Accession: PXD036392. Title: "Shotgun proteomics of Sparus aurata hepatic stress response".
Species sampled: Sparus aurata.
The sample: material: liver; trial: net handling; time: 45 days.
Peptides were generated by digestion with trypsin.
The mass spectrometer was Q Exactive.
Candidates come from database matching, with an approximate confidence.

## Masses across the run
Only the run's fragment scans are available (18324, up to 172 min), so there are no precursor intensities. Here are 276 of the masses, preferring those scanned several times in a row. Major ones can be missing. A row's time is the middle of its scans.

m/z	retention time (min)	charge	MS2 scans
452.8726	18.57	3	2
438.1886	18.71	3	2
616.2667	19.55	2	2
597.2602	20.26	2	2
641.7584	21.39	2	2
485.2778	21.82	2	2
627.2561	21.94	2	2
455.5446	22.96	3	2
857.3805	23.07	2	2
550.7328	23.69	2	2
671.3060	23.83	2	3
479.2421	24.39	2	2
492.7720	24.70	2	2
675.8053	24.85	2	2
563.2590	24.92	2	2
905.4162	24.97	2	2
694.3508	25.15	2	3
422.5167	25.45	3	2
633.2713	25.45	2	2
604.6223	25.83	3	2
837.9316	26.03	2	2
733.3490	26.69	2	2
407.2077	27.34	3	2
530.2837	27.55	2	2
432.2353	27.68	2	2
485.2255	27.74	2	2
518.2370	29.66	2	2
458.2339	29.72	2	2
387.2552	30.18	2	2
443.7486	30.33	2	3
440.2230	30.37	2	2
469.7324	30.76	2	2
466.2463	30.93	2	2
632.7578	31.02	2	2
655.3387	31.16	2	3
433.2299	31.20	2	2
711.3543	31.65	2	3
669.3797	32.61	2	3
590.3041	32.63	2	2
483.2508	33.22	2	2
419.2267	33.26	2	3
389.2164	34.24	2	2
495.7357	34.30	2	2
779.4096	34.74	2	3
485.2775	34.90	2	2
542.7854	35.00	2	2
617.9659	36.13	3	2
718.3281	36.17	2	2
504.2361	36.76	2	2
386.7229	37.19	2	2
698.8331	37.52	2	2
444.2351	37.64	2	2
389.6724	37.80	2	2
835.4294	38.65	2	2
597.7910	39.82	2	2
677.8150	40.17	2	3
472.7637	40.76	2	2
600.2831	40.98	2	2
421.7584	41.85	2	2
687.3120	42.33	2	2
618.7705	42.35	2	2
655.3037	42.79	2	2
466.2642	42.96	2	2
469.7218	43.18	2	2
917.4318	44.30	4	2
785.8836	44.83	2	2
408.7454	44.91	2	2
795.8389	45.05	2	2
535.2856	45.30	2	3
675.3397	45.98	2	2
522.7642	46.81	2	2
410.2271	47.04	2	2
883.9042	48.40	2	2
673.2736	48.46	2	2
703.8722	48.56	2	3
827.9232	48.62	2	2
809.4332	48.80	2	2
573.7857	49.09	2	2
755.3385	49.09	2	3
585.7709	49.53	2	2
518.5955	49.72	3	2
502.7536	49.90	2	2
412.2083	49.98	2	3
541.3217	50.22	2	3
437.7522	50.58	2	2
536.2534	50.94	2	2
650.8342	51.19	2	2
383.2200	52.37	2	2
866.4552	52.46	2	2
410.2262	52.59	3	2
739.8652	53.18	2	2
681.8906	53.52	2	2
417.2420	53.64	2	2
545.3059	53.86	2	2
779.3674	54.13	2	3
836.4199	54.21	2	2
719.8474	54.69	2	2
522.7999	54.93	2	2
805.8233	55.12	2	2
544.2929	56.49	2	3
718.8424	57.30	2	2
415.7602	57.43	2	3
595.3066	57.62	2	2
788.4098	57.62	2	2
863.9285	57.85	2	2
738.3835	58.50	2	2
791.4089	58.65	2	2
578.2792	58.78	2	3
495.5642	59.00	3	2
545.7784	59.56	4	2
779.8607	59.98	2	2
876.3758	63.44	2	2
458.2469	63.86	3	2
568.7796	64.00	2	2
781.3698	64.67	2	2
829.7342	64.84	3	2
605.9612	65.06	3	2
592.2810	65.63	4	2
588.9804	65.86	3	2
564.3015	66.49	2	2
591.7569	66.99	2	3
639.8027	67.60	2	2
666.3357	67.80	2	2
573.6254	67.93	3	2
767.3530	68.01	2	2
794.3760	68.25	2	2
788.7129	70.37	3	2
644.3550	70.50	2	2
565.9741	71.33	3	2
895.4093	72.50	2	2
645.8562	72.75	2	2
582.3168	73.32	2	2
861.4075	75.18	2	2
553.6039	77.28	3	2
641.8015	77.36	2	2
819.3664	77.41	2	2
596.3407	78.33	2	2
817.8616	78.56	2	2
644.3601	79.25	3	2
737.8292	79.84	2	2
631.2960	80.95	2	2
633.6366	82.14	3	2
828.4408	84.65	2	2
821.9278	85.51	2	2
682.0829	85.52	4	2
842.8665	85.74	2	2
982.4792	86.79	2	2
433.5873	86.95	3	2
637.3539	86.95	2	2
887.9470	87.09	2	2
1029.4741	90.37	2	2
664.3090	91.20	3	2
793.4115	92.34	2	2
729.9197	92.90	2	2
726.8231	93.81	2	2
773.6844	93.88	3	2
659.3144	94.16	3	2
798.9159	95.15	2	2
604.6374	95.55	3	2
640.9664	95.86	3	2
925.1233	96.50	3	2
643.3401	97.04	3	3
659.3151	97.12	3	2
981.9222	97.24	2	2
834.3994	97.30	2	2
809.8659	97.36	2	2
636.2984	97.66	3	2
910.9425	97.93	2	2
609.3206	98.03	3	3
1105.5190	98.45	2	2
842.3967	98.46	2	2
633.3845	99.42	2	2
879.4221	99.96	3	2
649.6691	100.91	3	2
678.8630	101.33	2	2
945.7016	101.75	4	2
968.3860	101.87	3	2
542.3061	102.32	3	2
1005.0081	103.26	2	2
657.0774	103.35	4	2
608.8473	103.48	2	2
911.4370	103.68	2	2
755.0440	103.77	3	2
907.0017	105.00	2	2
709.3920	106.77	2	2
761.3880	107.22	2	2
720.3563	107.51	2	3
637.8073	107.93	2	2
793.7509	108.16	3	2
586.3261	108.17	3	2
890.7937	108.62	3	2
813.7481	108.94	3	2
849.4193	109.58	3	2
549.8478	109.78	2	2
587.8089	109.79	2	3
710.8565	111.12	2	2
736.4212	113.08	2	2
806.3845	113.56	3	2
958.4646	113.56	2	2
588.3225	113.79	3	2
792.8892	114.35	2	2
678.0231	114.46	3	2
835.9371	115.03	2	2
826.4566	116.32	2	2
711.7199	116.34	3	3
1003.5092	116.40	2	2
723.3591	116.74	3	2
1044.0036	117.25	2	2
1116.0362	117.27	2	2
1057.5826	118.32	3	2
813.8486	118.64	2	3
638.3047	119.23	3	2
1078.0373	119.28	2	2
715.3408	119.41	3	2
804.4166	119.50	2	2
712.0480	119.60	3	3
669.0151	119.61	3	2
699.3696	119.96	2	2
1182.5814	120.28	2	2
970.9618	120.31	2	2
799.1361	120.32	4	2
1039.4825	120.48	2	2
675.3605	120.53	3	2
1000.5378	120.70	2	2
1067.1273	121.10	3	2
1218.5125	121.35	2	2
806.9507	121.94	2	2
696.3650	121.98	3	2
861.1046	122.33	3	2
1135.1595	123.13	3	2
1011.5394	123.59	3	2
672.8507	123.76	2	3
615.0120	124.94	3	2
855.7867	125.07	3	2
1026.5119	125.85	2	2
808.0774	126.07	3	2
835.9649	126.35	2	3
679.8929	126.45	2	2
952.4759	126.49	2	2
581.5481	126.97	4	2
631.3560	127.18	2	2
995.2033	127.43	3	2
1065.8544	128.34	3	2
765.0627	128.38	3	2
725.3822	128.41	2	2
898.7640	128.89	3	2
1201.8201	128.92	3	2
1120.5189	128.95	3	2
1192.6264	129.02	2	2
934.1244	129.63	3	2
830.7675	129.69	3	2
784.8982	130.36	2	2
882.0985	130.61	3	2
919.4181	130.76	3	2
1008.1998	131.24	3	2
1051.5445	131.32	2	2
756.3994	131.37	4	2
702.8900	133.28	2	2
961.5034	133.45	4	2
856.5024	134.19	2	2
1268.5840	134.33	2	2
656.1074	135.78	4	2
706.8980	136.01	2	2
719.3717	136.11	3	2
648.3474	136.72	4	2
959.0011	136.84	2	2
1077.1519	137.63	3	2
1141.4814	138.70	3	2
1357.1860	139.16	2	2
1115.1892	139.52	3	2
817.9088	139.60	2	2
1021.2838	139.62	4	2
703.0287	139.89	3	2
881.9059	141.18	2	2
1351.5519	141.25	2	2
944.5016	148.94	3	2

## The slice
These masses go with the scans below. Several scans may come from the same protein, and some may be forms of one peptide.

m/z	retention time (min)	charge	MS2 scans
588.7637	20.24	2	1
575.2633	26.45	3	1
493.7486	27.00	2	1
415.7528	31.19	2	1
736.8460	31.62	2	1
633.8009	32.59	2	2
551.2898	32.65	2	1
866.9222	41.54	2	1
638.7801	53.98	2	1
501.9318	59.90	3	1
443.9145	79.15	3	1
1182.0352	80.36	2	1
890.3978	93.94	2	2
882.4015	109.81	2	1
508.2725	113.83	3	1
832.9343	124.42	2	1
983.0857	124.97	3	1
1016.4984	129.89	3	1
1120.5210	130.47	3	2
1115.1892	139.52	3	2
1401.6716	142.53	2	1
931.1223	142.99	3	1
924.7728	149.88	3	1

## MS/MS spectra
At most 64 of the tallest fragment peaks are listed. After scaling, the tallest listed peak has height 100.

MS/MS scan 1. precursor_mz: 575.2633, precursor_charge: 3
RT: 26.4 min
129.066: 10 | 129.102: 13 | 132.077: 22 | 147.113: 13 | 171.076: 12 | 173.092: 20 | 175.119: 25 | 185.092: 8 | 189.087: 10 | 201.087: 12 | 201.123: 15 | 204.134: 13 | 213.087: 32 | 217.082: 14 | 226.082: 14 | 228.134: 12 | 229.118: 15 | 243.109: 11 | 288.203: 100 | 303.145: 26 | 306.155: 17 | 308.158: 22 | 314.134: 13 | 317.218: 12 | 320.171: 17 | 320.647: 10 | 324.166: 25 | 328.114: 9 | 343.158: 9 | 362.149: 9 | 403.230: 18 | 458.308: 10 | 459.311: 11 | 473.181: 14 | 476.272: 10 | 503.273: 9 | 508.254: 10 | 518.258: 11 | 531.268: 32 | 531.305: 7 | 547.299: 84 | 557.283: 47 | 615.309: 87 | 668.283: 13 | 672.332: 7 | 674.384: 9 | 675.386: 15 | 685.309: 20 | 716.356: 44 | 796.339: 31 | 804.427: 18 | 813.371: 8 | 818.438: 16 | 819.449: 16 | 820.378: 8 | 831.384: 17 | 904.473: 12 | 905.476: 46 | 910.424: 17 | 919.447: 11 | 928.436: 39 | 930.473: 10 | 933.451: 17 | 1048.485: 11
Peak annotations: y(1)+ +R 175.119, y(2)+ +L 288.203, y(3)+ +D 403.230, y(4)+ +D 518.258, y(5)+ +P 615.309, y(5)++ 308.158, y(6)+ +T 716.356, y(7)+ +D 831.384, y(8)+ +P 928.436, b(3)+ +VSH 324.166, b(5)+ +PS 508.254, b(6)+ +C[Carbamidomethyl] 668.283, b(7)+ +Q 796.339, y(7)-H2O+ 813.371, y(8)-H2O+ 910.424, b(3)-H2O+ 306.155, int(PDT) 314.134, int(PDD) 328.114, int(PSC[Carbamidomethyl]Q) 473.181
Possible identities: {"VSHPSC[Carbamidomethyl]QPDTPDDLR": 0.99}

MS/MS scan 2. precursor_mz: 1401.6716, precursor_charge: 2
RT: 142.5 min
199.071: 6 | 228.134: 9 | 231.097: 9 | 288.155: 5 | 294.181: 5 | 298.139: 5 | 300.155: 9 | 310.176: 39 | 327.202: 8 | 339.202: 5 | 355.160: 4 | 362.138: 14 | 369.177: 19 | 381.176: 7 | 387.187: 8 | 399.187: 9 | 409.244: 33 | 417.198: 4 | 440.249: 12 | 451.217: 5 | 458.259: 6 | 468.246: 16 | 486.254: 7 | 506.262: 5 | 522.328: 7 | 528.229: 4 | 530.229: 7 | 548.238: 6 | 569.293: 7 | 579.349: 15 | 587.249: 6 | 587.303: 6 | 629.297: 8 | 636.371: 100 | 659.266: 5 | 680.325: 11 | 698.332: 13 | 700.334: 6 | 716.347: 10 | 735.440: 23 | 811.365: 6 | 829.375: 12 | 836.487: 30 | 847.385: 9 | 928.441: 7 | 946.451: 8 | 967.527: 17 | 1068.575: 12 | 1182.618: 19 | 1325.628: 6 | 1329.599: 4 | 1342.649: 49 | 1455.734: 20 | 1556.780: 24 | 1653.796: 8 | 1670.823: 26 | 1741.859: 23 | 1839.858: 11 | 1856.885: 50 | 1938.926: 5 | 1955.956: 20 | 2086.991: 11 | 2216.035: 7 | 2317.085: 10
Peak annotations: y(2)+ +YK 310.176, y(3)+ +V 409.244, y(4)+ +I 522.328, y(5)+ +G 579.349, y(6)+ +G 636.371, y(7)+ +V 735.440, y(8)+ +T 836.487, y(9)+ +M 967.527, y(10)+ +T 1068.575, y(11)+ +N 1182.618, y(12)+ +C[Carbamidomethyl] 1342.649, y(13)+ +I 1455.734, y(14)+ +T 1556.780, y(15)+ +N 1670.823, y(16)+ +A 1741.859, y(17)+ +D 1856.885, y(18)+ +V 1955.956, y(19)+ +M 2086.991, y(20)+ +E 2216.035, y(21)+ +T 2317.085, b(3)+ +GIE 300.155, b(4)+ +S 387.187, b(5)+ +V 486.254, b(6)+ +T 587.303, b(7)+ +E 716.347, b(8)+ +M 847.385, b(9)+ +V 946.451, y(12)-NH3+ 1325.628, y(15)-NH3+ 1653.796, y(17)-NH3+ 1839.858, y(18)-NH3+ 1938.926, b(4)-H2O+ 369.177, b(5)-H2O+ 468.246, b(6)-H2O+ 569.293, b(7)-H2O+ 698.332, b(8)-H2O+ 829.375, b(9)-H2O+ 928.441, b(13)-H2O+ 1329.599, a(5)+ 458.259, int(GGI) 228.134, int(TE) 231.097, int(SVT) 288.155, int(VGGI) 327.202, int(TEM) 362.138, int(ESVT) 417.198
Possible identities: {"GIESVTEMVDANTIC[Carbamidomethyl]NTMTVGGIVYK": 0.99}

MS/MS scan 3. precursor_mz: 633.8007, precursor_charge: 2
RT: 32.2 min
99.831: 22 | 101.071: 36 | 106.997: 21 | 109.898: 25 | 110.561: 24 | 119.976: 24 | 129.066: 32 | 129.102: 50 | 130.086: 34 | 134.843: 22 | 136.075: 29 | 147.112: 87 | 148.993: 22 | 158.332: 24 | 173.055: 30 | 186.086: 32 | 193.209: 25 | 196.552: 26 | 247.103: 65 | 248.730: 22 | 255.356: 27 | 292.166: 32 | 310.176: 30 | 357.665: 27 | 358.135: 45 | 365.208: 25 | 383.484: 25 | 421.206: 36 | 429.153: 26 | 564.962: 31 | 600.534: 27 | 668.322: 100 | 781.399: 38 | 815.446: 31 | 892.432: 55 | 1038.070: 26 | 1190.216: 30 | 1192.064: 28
Peak annotations: y(1)+ +K 147.112, y(2)+ +Y 310.176, y(5)+ +TQE 668.322, y(6)+ +L 781.399, b(2)+ +DG 173.055, b(4)+ +GQ 358.135, y(1)-H2O+ 129.102, y(1)-NH3+ 130.086, y(2)-H2O+ 292.166, y(3)-H2O+ 421.206, y(7)-NH3+ 892.432, imm Q 101.071, imm Y 136.075
Possible identities: {"DGGQQLTQEYK": 0.99}

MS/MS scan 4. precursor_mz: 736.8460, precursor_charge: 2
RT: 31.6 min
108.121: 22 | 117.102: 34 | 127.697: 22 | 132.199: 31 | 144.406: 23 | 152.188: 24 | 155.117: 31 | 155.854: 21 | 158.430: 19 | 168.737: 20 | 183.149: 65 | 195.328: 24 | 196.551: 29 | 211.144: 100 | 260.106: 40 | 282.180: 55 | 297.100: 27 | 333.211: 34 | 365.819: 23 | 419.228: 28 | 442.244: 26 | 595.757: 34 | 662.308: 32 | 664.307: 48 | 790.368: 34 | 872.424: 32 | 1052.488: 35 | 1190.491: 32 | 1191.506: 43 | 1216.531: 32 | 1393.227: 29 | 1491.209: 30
Peak annotations: none
Possible identities: none found

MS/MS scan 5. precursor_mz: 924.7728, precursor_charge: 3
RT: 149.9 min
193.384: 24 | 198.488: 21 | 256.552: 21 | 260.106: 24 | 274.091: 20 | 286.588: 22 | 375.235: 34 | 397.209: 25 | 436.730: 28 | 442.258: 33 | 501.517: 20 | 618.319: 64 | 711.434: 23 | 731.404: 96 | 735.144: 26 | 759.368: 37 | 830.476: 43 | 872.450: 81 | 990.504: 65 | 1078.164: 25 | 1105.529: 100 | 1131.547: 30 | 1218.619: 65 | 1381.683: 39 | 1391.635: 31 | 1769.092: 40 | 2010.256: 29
Peak annotations: y(3)+ +SLR 375.235, y(5)+ +NE 618.319, y(6)+ +I 731.404, y(7)+ +V 830.476, y(8)+ +C[Carbamidomethyl] 990.504, y(9)+ +D 1105.529, y(10)+ +L 1218.619, y(11)+ +Y 1381.683, b(4)+ 397.209, b(7)+ +YQA 759.368, b(8)+ +L 872.450, b(10)+ +MQ 1131.547, b(12)+ +ME 1391.635, int(MQ) 260.106
Possible identities: {"APVEYQALMQMEYLDC[Carbamidomethyl]VINESLR": 0.99}

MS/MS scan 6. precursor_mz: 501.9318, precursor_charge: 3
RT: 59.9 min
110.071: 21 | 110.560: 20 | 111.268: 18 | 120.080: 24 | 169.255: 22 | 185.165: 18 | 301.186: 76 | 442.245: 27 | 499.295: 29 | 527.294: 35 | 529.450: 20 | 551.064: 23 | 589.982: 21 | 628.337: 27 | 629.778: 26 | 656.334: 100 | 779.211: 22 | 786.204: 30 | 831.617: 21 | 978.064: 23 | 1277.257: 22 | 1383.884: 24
Peak annotations: y(3)+ +PGK 301.186, b(4)+ 527.294, b(5)+ +E 656.334, a(4)+ 499.295, a(5)+ 628.337, imm F 120.080
Possible identities: {"RLQEEIDATFPGK": 0.90}

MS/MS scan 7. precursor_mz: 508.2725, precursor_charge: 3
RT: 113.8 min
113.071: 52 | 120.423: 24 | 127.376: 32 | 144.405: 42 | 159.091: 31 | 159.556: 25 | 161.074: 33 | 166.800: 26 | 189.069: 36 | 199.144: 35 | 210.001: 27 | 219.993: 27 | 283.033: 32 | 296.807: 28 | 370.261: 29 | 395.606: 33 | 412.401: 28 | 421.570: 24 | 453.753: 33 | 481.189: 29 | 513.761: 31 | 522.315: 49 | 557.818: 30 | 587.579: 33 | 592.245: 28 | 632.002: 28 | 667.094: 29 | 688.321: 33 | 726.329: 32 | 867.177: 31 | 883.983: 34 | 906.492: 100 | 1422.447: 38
Peak annotations: y(4)+ 522.315, y(7)+ +PTW 906.492, y(7)++ 453.753, b(2)+ +GM 189.069, a(2)+ 161.074, imm W 159.091
Possible identities: {"GMVVMVPTWPLHR": 0.90}

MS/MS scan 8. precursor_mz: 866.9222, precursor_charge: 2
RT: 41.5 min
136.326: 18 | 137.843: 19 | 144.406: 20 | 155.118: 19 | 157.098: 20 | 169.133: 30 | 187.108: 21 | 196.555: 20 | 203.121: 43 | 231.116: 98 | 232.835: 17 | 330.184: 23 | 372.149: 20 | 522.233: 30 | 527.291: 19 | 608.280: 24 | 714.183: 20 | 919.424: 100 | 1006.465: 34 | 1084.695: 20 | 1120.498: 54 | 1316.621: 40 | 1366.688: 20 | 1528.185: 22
Peak annotations: y(4)+ 522.233, y(9)+ 919.424, y(10)+ +S 1006.465, y(11)+ +N 1120.498, y(13)+ +PV 1316.621, b(2)+ +VM 231.116, b(3)+ +V 330.184, a(2)+ 203.121, int(VS) 187.108
Possible identities: {"VMVSPVNSPGATASC[Carbamidomethyl]QK": 0.90}

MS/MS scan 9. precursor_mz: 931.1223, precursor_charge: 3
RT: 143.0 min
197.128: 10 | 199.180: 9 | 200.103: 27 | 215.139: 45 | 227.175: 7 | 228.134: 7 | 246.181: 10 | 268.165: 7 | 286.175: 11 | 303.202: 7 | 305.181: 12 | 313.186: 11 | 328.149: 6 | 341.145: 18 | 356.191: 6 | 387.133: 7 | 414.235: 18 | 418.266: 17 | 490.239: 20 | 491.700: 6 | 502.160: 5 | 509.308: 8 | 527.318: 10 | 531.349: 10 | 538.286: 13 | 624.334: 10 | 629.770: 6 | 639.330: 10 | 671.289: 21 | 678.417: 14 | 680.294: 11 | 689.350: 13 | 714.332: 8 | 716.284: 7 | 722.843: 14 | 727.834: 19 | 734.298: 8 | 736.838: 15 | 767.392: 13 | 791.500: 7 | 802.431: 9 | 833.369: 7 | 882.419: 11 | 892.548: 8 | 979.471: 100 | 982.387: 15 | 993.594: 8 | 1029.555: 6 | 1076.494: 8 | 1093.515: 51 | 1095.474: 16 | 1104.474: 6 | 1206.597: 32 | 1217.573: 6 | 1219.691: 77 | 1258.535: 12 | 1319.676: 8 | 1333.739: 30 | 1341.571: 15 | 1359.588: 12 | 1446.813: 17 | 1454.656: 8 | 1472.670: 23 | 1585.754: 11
Peak annotations: y(2)+ +VK 246.181, y(4)+ +YE 538.286, y(5)+ +T 639.330, y(6)+ +Q 767.392, y(7)+ +D 882.419, y(8)+ +P 979.471, y(8)++ 490.239, y(9)+ +N 1093.515, y(10)+ +L 1206.597, y(11)+ +I 1319.676, b(3)+ +C[Pyro-carbamidomethyl]KD 387.133, b(4)+ +D 502.160, b(8)+ 982.387, b(8)++ 491.700, b(9)+ +I 1095.474, b(10)+ +Y 1258.535, b(10)++ 629.770, b(11)+ +T 1359.588, b(11)++ 680.294, b(12)+ +L 1472.670, b(12)++ 736.838, b(13)+ +I 1585.754, y(9)-NH3+ 1076.494, b(11)-H2O+ 1341.571, b(11)-H2O++ 671.289, b(12)-H2O+ 1454.656, b(12)-H2O++ 727.834, int(LT-H2O) 197.128, int(LI-CO) 199.180, int(LT) 215.139, int(LI) 227.175, int(LN) 228.134, int(PDQ) 341.145, int(PDQTYE) 734.298
Possible identities: {"C[Pyro-carbamidomethyl]KDDELTHIYTLILNPDQTYEVK": 0.70}

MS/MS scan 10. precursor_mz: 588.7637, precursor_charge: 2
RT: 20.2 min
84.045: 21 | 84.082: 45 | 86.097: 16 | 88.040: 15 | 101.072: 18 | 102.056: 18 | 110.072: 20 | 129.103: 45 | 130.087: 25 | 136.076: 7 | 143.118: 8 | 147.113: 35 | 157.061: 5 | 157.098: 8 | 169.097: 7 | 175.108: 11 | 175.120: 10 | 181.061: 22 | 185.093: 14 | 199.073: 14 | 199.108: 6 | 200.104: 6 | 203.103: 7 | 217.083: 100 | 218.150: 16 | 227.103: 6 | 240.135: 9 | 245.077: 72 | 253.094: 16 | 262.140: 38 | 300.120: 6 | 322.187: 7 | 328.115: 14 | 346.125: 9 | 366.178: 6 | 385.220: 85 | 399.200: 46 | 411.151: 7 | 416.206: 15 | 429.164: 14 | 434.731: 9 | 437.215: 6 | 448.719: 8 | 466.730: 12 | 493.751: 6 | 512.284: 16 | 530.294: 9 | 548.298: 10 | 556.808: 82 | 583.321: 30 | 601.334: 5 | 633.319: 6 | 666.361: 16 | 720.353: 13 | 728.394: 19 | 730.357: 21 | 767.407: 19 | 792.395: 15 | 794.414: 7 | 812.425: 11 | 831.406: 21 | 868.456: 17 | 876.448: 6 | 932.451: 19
Peak annotations: y(1)+ +K 147.113, y(2)+ +D 262.140, y(3)+ +H 399.200, y(4)+ +L 512.284, y(5)+ +A 583.321, y(6)+ +M[Oxidation] 730.357, y(7)+ +T 831.406, y(7)++ 416.206, y(8)+ +T 932.451, y(8)++ 466.730, b(2)+ +DE 245.077, b(3)+ +T 346.125, y(1)-H2O+ 129.103, y(1)-NH3+ 130.087, y(6)-CH4SO+ 666.361, y(7)-CH4SO+ 767.407, y(8)-CH4SO+ 868.456, y(8)-CH4SO++ 434.731, b(3)-H2O+ 328.115, b(4)-H2O+ 429.164, a(1)+ 88.040, a(2)+ 217.083, int(TT-CO) 175.108, int(TT-H2O) 185.093, int(TT) 203.103, int(HD) 253.094, int(ALH) 322.187, int(LHD) 366.178, int(ALHD) 437.215, imm E-H2O 84.045, imm K-NH3 84.082, imm L/I 86.097, imm E 102.056, imm H 110.072
Possible identities: {"DETTM[Oxidation]ALHDK": 0.99}

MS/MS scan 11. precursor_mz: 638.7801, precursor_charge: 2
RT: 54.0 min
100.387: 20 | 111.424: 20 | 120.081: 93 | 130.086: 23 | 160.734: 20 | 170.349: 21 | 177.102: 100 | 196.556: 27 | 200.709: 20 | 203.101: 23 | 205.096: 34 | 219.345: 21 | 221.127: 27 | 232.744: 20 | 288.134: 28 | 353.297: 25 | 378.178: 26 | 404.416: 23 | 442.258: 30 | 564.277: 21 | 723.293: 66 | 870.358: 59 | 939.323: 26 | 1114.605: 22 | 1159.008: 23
Peak annotations: y(3)+ +C[Carbamidomethyl]AK 378.178, y(6)+ +DET 723.293, y(7)+ +F 870.358, b(2)+ +GF 205.096, y(1)-NH3+ 130.086, b(3)-H2O+ 288.134, a(2)+ 177.102, int(TT) 203.101, imm F 120.081
Possible identities: {"GFTTFDETC[Carbamidomethyl]AK": 0.90}

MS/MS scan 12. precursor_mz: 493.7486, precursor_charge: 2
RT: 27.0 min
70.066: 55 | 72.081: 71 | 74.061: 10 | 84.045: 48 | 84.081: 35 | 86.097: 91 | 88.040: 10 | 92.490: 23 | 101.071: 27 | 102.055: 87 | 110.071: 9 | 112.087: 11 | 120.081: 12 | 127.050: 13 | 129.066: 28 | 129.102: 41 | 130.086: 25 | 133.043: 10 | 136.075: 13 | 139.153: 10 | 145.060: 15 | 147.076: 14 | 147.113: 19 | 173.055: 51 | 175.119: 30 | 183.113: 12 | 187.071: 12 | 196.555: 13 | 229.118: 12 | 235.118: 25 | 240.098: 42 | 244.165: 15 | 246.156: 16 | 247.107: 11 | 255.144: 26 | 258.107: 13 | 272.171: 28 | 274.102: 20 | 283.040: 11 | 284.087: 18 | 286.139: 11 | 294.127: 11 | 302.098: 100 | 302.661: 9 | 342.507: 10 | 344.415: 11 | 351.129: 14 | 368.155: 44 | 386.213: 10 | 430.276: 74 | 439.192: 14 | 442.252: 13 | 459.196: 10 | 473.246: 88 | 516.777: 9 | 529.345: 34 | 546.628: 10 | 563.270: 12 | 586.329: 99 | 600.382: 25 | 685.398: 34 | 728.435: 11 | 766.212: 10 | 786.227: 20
Peak annotations: y(1)+ +R 175.119, y(2)+ +P 272.171, y(3)+ +N 386.213, y(4)+ +S 473.246, y(5)+ +L 586.329, y(6)+ +V 685.398, b(2)+ +DG 173.055, b(3)+ +E 302.098, y(2)-NH3+ 255.144, b(3)-H2O+ 284.087, a(1)+ 88.040, a(2)+ 145.060, a(3)+ 274.102, int(GE) 187.071, int(EV) 229.118, int(GEV) 286.139, imm P 70.066, imm V 72.081, imm E-H2O 84.045, imm L/I 86.097, imm E 102.055, imm R-NH3 112.087
Possible identities: {"DGEVLSNPR": 0.99}
Probably mixed in: EQQAVALAR (2+, m/z 493.27): y(2)+ 246.156, b(2)+ 258.107, y(4)+ 430.276, y(5)+ 529.345, y(6)+ 600.382, y(7)+ 728.435

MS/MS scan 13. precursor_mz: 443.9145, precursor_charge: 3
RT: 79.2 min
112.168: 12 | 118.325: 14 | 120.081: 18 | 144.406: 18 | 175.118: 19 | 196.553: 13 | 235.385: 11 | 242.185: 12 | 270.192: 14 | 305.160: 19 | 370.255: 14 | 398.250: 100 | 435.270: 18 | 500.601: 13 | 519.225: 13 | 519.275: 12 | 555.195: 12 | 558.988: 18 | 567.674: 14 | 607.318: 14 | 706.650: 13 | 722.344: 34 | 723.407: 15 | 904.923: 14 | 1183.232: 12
Peak annotations: y(1)+ +R 175.118, y(3)+ +IF 435.270, y(5)+ +GD 607.318, y(6)+ +D 722.344, b(2)+ +RL 270.192, b(3)+ +Q 398.250, b(6)+ +PLD 723.407, y(2)-NH3+ 305.160, a(3)+ 370.255, imm F 120.081
Possible identities: {"RLQPLDGDIFR": 0.99}

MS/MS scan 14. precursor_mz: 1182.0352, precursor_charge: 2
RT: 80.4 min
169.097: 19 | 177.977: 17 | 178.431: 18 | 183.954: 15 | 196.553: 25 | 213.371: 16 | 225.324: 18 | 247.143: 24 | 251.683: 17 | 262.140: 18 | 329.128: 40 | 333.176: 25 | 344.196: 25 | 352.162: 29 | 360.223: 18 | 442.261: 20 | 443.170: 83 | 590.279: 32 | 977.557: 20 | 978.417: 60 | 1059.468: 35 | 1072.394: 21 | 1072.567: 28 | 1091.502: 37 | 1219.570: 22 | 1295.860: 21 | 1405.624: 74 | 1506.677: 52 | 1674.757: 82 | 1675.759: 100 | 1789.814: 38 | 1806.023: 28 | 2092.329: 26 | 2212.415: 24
Peak annotations: y(2)+ +DK 262.140, y(3)+ +A 333.176, y(5)+ +QE 590.279, y(8)+ +C[Carbamidomethyl]EV 978.417, y(9)+ +I 1091.502, y(10)+ +Q 1219.570, y(12)+ +GE 1405.624, y(13)+ +T 1506.677, b(2)+ +VF 247.143, b(3)+ +P 344.196, int(PAC[Carbamidomethyl]) 329.128, int(PAC[Carbamidomethyl]N) 443.170
Possible identities: {"VFPAC[Carbamidomethyl]NPATGEQIC[Carbamidomethyl]EVQEADK": 0.99}

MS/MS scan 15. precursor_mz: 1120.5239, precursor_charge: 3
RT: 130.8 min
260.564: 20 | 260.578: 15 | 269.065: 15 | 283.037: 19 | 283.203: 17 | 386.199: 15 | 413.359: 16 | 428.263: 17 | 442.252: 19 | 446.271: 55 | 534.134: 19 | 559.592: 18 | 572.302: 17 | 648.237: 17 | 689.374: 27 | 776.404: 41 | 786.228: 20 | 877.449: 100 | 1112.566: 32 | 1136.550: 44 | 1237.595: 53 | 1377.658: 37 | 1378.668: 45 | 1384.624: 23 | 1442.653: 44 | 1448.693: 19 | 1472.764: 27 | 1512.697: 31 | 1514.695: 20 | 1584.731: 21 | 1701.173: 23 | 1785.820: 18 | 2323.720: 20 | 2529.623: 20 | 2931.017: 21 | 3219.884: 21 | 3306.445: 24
Peak annotations: y(4)+ 446.271, y(6)+ +GW 689.374, y(7)+ +S 776.404, y(8)+ +T 877.449, y(10)+ +C[Carbamidomethyl]V 1136.550, y(11)+ +T 1237.595, y(12)+ +M[Oxidation] 1384.624, y(14)+ +AG 1512.697, b(4)+ 386.199, b(6)+ +VS 572.302, b(11)+ 1112.566, y(4)-H2O+ 428.263, y(13)-CH4SO+ 1377.658, y(14)-CH4SO+ 1448.693, y(13)-CH4SO+ iso1 1378.668
Possible identities: {"LGTNVSPVC[Carbamidomethyl]LAGTNDNYAAGM[Oxidation]TC[Carbamidomethyl]VTSGWGLTR": 0.90}

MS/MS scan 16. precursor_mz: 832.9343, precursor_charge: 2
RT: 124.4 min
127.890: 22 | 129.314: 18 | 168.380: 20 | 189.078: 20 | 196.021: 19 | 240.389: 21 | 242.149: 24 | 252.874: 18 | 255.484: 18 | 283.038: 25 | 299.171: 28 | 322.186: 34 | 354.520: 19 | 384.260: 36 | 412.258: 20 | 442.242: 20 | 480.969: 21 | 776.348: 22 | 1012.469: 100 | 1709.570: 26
Peak annotations: y(2)+ +FR 322.186, y(8)+ 1012.469, b(3)+ +AGL 242.149, b(4)+ +G 299.171, b(5)+ +I 412.258, a(5)+ 384.260
Possible identities: {"AGLGILQPTYDVDFR": 0.90}

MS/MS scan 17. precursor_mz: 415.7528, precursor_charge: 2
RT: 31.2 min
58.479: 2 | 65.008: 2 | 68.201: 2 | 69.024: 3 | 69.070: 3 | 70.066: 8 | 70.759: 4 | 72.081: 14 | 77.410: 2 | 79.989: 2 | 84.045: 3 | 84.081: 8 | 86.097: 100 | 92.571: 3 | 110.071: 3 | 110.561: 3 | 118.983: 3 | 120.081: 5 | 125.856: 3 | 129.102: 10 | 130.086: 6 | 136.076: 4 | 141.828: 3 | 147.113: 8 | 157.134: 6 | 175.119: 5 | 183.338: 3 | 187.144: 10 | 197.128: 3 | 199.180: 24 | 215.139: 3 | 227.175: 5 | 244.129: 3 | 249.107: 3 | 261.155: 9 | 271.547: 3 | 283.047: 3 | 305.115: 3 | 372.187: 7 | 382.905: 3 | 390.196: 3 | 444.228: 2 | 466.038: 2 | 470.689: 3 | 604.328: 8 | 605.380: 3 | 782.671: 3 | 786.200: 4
Peak annotations: y(1)+ +K 147.113, y(2)+ +N 261.155, y(3)+ +E 390.196, y(5)+ +TI 604.328, b(2)+ +II 227.175, y(1)-H2O+ 129.102, y(1)-NH3+ 130.086, y(2)-NH3+ 244.129, y(3)-H2O+ 372.187, a(2)+ 199.180, int(IT-CO) 187.144, int(IT-H2O) 197.128, int(IT) 215.139, imm E-H2O 84.045, imm K-NH3 84.081, imm L/I 86.097
Possible identities: {"IITIENK": 0.45}

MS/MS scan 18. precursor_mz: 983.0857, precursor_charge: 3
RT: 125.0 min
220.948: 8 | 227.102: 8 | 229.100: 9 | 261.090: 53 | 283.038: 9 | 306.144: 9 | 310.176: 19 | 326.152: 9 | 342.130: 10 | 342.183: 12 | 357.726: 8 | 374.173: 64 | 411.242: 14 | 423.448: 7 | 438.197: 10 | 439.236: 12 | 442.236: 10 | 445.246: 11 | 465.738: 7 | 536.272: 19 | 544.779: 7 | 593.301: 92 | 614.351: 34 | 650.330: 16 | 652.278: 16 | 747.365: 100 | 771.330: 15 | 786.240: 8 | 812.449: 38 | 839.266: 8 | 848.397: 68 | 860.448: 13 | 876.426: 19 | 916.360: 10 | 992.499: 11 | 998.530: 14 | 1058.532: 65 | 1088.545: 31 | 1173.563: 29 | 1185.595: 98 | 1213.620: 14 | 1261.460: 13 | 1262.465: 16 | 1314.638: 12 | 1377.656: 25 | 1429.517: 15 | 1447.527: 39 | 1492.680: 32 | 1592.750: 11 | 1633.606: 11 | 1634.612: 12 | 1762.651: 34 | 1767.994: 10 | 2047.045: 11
Peak annotations: y(2)+ +YK 310.176, y(4)+ +PE 536.272, y(6)+ +PN 747.365, y(7)+ +I 860.448, y(9)+ +PM 1088.545, y(9)++ 544.779, y(10)+ +P 1185.595, y(10)++ 593.301, y(11)+ +E 1314.638, b(6)+ 771.330, b(10)+ 1261.460, b(12)+ +GE 1447.527, b(13)+ +W 1633.606, b(14)+ +E 1762.651, b(4)-NH3++ 227.102, b(12)-H2O+ 1429.517, int(PM) 229.100, int(PPM) 326.152, int(PED) 342.130, int(PMI) 342.183, int(PNPE) 438.197, int(PPMI) 439.236, int(PPMIPN) 650.330, b(10)+ iso1 1262.465, b(13)+ iso1 1634.612
Possible identities: {"KPEDWDEDMDGEWEPPMIPNPEYK": 0.90}

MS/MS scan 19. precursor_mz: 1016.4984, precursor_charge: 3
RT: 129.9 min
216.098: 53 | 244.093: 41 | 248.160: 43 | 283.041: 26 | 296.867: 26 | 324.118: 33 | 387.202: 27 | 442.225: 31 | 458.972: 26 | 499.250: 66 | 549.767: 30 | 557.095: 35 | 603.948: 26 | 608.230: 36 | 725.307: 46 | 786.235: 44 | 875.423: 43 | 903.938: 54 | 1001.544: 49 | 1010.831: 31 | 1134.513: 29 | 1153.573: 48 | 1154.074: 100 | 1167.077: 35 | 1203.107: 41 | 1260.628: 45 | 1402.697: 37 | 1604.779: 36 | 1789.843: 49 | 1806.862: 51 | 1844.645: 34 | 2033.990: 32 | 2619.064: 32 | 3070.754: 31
Peak annotations: y(2)+ +TK 248.160, y(15)+ 1604.779, y(17)+ +TT 1806.862, y(17)++ 903.938, y(21)++ 1153.573, y(22)++ +V 1203.107, y(26)++ 1402.697, b(2)+ +QD 244.093, y(17)-NH3+ 1789.843, b(3)-NH3+ 324.118, b(7)-NH3+ 725.307, a(2)+ 216.098, int(WSL) 387.202, int(PSTNV) 499.250, y(21)++ iso1 1154.074
Possible identities: {"QDPSTNVWSLITTGTTNDDGRC[Carbamidomethyl]PGLITK": 0.90}

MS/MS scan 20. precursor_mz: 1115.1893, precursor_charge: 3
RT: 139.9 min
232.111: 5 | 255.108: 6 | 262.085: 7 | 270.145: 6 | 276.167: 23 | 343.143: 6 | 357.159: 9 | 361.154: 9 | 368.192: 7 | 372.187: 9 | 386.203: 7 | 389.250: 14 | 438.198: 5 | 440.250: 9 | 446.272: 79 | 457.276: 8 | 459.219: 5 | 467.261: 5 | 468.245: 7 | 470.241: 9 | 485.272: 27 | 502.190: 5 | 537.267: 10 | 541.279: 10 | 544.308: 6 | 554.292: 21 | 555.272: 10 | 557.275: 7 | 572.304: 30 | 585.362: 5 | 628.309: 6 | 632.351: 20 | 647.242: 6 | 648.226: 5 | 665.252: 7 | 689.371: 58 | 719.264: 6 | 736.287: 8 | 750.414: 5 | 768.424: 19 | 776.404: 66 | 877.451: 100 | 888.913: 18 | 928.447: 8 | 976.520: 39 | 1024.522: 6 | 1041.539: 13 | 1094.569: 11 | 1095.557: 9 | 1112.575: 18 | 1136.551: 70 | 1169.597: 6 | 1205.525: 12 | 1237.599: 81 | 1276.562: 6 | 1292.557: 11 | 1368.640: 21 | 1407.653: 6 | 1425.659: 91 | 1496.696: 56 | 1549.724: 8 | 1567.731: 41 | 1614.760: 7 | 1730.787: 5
Against scan 15, this peptide measures about 16.00 Da lighter. Recurring here: scan 15's b(6)+, b(11)+, y(4)+, y(6)+, y(7)+, y(8)+, y(10)+ and y(11)+. Moved by the same mass: that scan's y(12)+ to 1368.640, y(14)+ to 1496.696.
Peak annotations: y(2)+ +TR 276.167, y(3)+ +L 389.250, y(4)+ +G 446.272, y(5)+ +W 632.351, y(6)+ +G 689.371, y(7)+ +S 776.404, y(8)+ +T 877.451, y(9)+ +V 976.520, y(10)+ +C[Carbamidomethyl] 1136.551, y(11)+ +T 1237.599, y(12)+ +M 1368.640, y(13)+ +G 1425.659, y(14)+ +A 1496.696, y(15)+ +A 1567.731, y(16)+ +Y 1730.787, b(4)+ 386.203, b(5)+ +V 485.272, b(6)+ +S 572.304, b(8)+ +PV 768.424, b(9)+ +C[Carbamidomethyl] 928.447, b(10)+ +L 1041.539, b(11)+ +A 1112.575, b(12)+ +G 1169.597, y(13)-H2O+ 1407.653, y(15)-H2O+ 1549.724, b(4)-H2O+ 368.192, b(5)-H2O+ 467.261, b(5)-NH3+ 468.245, b(6)-H2O+ 554.292, b(6)-NH3+ 555.272, b(8)-H2O+ 750.414, b(11)-H2O+ 1094.569, b(11)-NH3+ 1095.557, a(5)+ 457.276, a(6)+ 544.308, int(TC[Carbamidomethyl]) 262.085, int(TC[Carbamidomethyl]V-H2O) 343.143, int(PVC[Carbamidomethyl]) 357.159, int(TC[Carbamidomethyl]V) 361.154, int(GTNV) 372.187, int(PVC[Carbamidomethyl]L) 470.241, int(PVC[Carbamidomethyl]LA) 541.279
Possible identities: {"LGTNVSPVC[Carbamidomethyl]LAGTNDNYAAGMTC[Carbamidomethyl]VTSGWGLTR": 0.99}

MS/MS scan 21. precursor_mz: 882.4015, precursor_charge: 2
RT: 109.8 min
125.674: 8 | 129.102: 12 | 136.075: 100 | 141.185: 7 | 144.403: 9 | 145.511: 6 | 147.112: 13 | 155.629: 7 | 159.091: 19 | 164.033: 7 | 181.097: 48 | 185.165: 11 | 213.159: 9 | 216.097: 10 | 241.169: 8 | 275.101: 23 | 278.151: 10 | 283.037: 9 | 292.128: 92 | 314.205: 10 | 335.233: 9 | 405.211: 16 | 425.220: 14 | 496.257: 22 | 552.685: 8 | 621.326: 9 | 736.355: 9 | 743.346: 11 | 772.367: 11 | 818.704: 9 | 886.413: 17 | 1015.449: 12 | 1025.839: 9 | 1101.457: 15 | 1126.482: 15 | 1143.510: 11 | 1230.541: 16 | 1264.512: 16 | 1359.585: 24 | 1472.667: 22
Peak annotations: y(1)+ +K 147.112, y(2)+ +M 278.151, y(3)+ +F 425.220, y(4)+ +A 496.257, y(6)+ +FE 772.367, y(7)+ +N 886.413, y(8)+ +E 1015.449, y(9)+ +Q 1143.510, y(10)+ +S 1230.541, y(11)+ +E 1359.585, y(12)+ +L 1472.667, b(2)+ +YQ 292.128, b(3)+ +L 405.211, y(1)-H2O+ 129.102, y(9)-NH3+ 1126.482, b(2)-NH3+ 275.101, int(SQ) 216.097, imm Y 136.075
Possible identities: {"YQLESQENFEAFMK": 0.99}

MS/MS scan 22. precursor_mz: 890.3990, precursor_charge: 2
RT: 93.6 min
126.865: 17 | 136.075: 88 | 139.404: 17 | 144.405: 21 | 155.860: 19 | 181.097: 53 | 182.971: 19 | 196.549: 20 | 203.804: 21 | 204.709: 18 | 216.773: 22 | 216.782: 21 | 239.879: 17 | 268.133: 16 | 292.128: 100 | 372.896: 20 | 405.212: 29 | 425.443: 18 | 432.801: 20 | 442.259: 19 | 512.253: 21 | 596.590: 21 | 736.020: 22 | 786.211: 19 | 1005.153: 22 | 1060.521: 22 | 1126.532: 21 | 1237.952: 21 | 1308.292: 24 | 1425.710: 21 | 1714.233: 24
Relative to scan 21, the neutral mass is about 15.99 Da heavier. The peaks in common include scan 21's b(2)+ and b(3)+. Moved by the same mass: scan 21's y(4)+ to 512.253.
Peak annotations: y(4)+ 512.253, b(2)+ +YQ 292.128, b(3)+ +L 405.212, imm Y 136.075
Possible identities: {"YQLESQENFEAFM[Oxidation]K": 0.60}

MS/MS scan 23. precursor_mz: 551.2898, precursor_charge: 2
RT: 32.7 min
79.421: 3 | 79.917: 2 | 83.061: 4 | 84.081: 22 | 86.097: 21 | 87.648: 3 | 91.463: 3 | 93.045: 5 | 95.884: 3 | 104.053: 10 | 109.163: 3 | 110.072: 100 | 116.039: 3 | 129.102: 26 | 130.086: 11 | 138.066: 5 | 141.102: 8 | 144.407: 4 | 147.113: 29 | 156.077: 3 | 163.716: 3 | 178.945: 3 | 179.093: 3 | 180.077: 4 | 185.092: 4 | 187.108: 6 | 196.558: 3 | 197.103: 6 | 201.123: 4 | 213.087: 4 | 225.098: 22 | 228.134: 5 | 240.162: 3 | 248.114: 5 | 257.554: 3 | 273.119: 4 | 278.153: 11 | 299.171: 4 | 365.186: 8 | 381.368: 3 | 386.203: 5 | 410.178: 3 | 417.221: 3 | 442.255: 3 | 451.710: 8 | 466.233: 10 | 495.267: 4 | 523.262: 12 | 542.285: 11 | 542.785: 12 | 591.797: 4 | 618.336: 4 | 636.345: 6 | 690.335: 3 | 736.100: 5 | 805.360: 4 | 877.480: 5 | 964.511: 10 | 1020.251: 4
Peak annotations: y(1)+ +K 147.113, y(2)+ +M 278.153, y(3)+ +S 365.186, y(4)+ +T 466.233, y(8)+ 877.480, y(9)+ +S 964.511, b(2)+ +HS 225.098, b(4)+ +AN 410.178, b(5)+ +L 523.262, b(6)+ +L 636.345, y(1)-H2O+ 129.102, y(1)-NH3+ 130.086, b(6)-H2O+ 618.336, a(2)+ 197.103, a(5)+ 495.267, precursor-H2O++ 542.285, int(NL) 228.134, int(SAN) 273.119, int(ANL) 299.171, int(SANL) 386.203, imm K-NH3 84.081, imm L/I 86.097, imm M 104.053, imm H 110.072, precursor-H2O++ iso1 542.785
Possible identities: {"HSANLLTSMK": 0.99}

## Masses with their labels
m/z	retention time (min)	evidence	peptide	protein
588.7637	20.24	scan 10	DETTM[Oxidation]ALHDK	ADK
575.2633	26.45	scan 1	VSHPSC[Carbamidomethyl]QPDTPDDLR	GSTZ1
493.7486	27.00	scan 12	DGEVLSNPR	OSGEP
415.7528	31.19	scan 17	IITIENK (only a guess)	AS3MT, if the peptide is right
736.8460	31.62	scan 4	unassigned	-
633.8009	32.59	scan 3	DGGQQLTQEYK	GSTZ1
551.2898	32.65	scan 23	HSANLLTSMK	a variant or close relative of Cytochrome P450 3A (A0A671TVE8)
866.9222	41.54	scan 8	VMVSPVNSPGATASC[Carbamidomethyl]QK	USO1
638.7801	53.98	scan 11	GFTTFDETC[Carbamidomethyl]AK	Cytochrome P450 3A (A0A671TVE8)
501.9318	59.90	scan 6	RLQEEIDATFPGK	a variant or close relative of Cytochrome P450 3A (A0A671TVE8)
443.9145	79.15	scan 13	RLQPLDGDIFR	RGN
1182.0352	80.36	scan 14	VFPAC[Carbamidomethyl]NPATGEQIC[Carbamidomethyl]EVQEADK	ALDH1A2
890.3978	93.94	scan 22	YQLESQENFEAFM[Oxidation]K (uncertain)	FABP1, if the peptide is right
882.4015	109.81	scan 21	YQLESQENFEAFMK	FABP1
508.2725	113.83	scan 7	GMVVMVPTWPLHR	a variant or close relative of Cytochrome P450 3A (A0A671TVE8)
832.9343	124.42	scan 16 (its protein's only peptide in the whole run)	AGLGILQPTYDVDFR	CYP7A1 (rests on one peptide)
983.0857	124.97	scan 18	KPEDWDEDMDGEWEPPMIPNPEYK	calr3b
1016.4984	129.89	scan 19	QDPSTNVWSLITTGTTNDDGRC[Carbamidomethyl]PGLITK	5-hydroxyisourate hydrolase (A0A671UUY3)
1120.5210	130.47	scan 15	LGTNVSPVC[Carbamidomethyl]LAGTNDNYAAGM[Oxidation]TC[Carbamidomethyl]VTSGWGLTR	chymotrypsin (Q4QY74)
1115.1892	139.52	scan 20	LGTNVSPVC[Carbamidomethyl]LAGTNDNYAAGMTC[Carbamidomethyl]VTSGWGLTR	chymotrypsin (Q4QY74)
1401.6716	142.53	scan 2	GIESVTEMVDANTIC[Carbamidomethyl]NTMTVGGIVYK	FABP1
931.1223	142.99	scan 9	C[Pyro-carbamidomethyl]KDDELTHIYTLILNPDQTYEVK (uncertain)	calr3b, if the peptide is right
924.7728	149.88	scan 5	APVEYQALMQMEYLDC[Carbamidomethyl]VINESLR	Cytochrome P450 3A (A0A671TVE8)

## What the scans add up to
- Scans 1 and 3: 2 peptides of Maleylacetoacetate isomerase (GSTZ1, A0A671U8C5). These scans cover residues 42-52 and 201-215 of its 216 residues.
- Scans 2 and 21: 2 peptides of Fatty acid-binding protein, liver (FABP1, A0A671V0C2). These scans cover residues 86-99 and 175-200 of its 206 residues. Scan 22 may belong here too.
- Scans 5, 6, 7, 11 and 23: 5 peptides of Cytochrome P450 3A (LOC115579252, A0A671TVE8) or of its close relatives.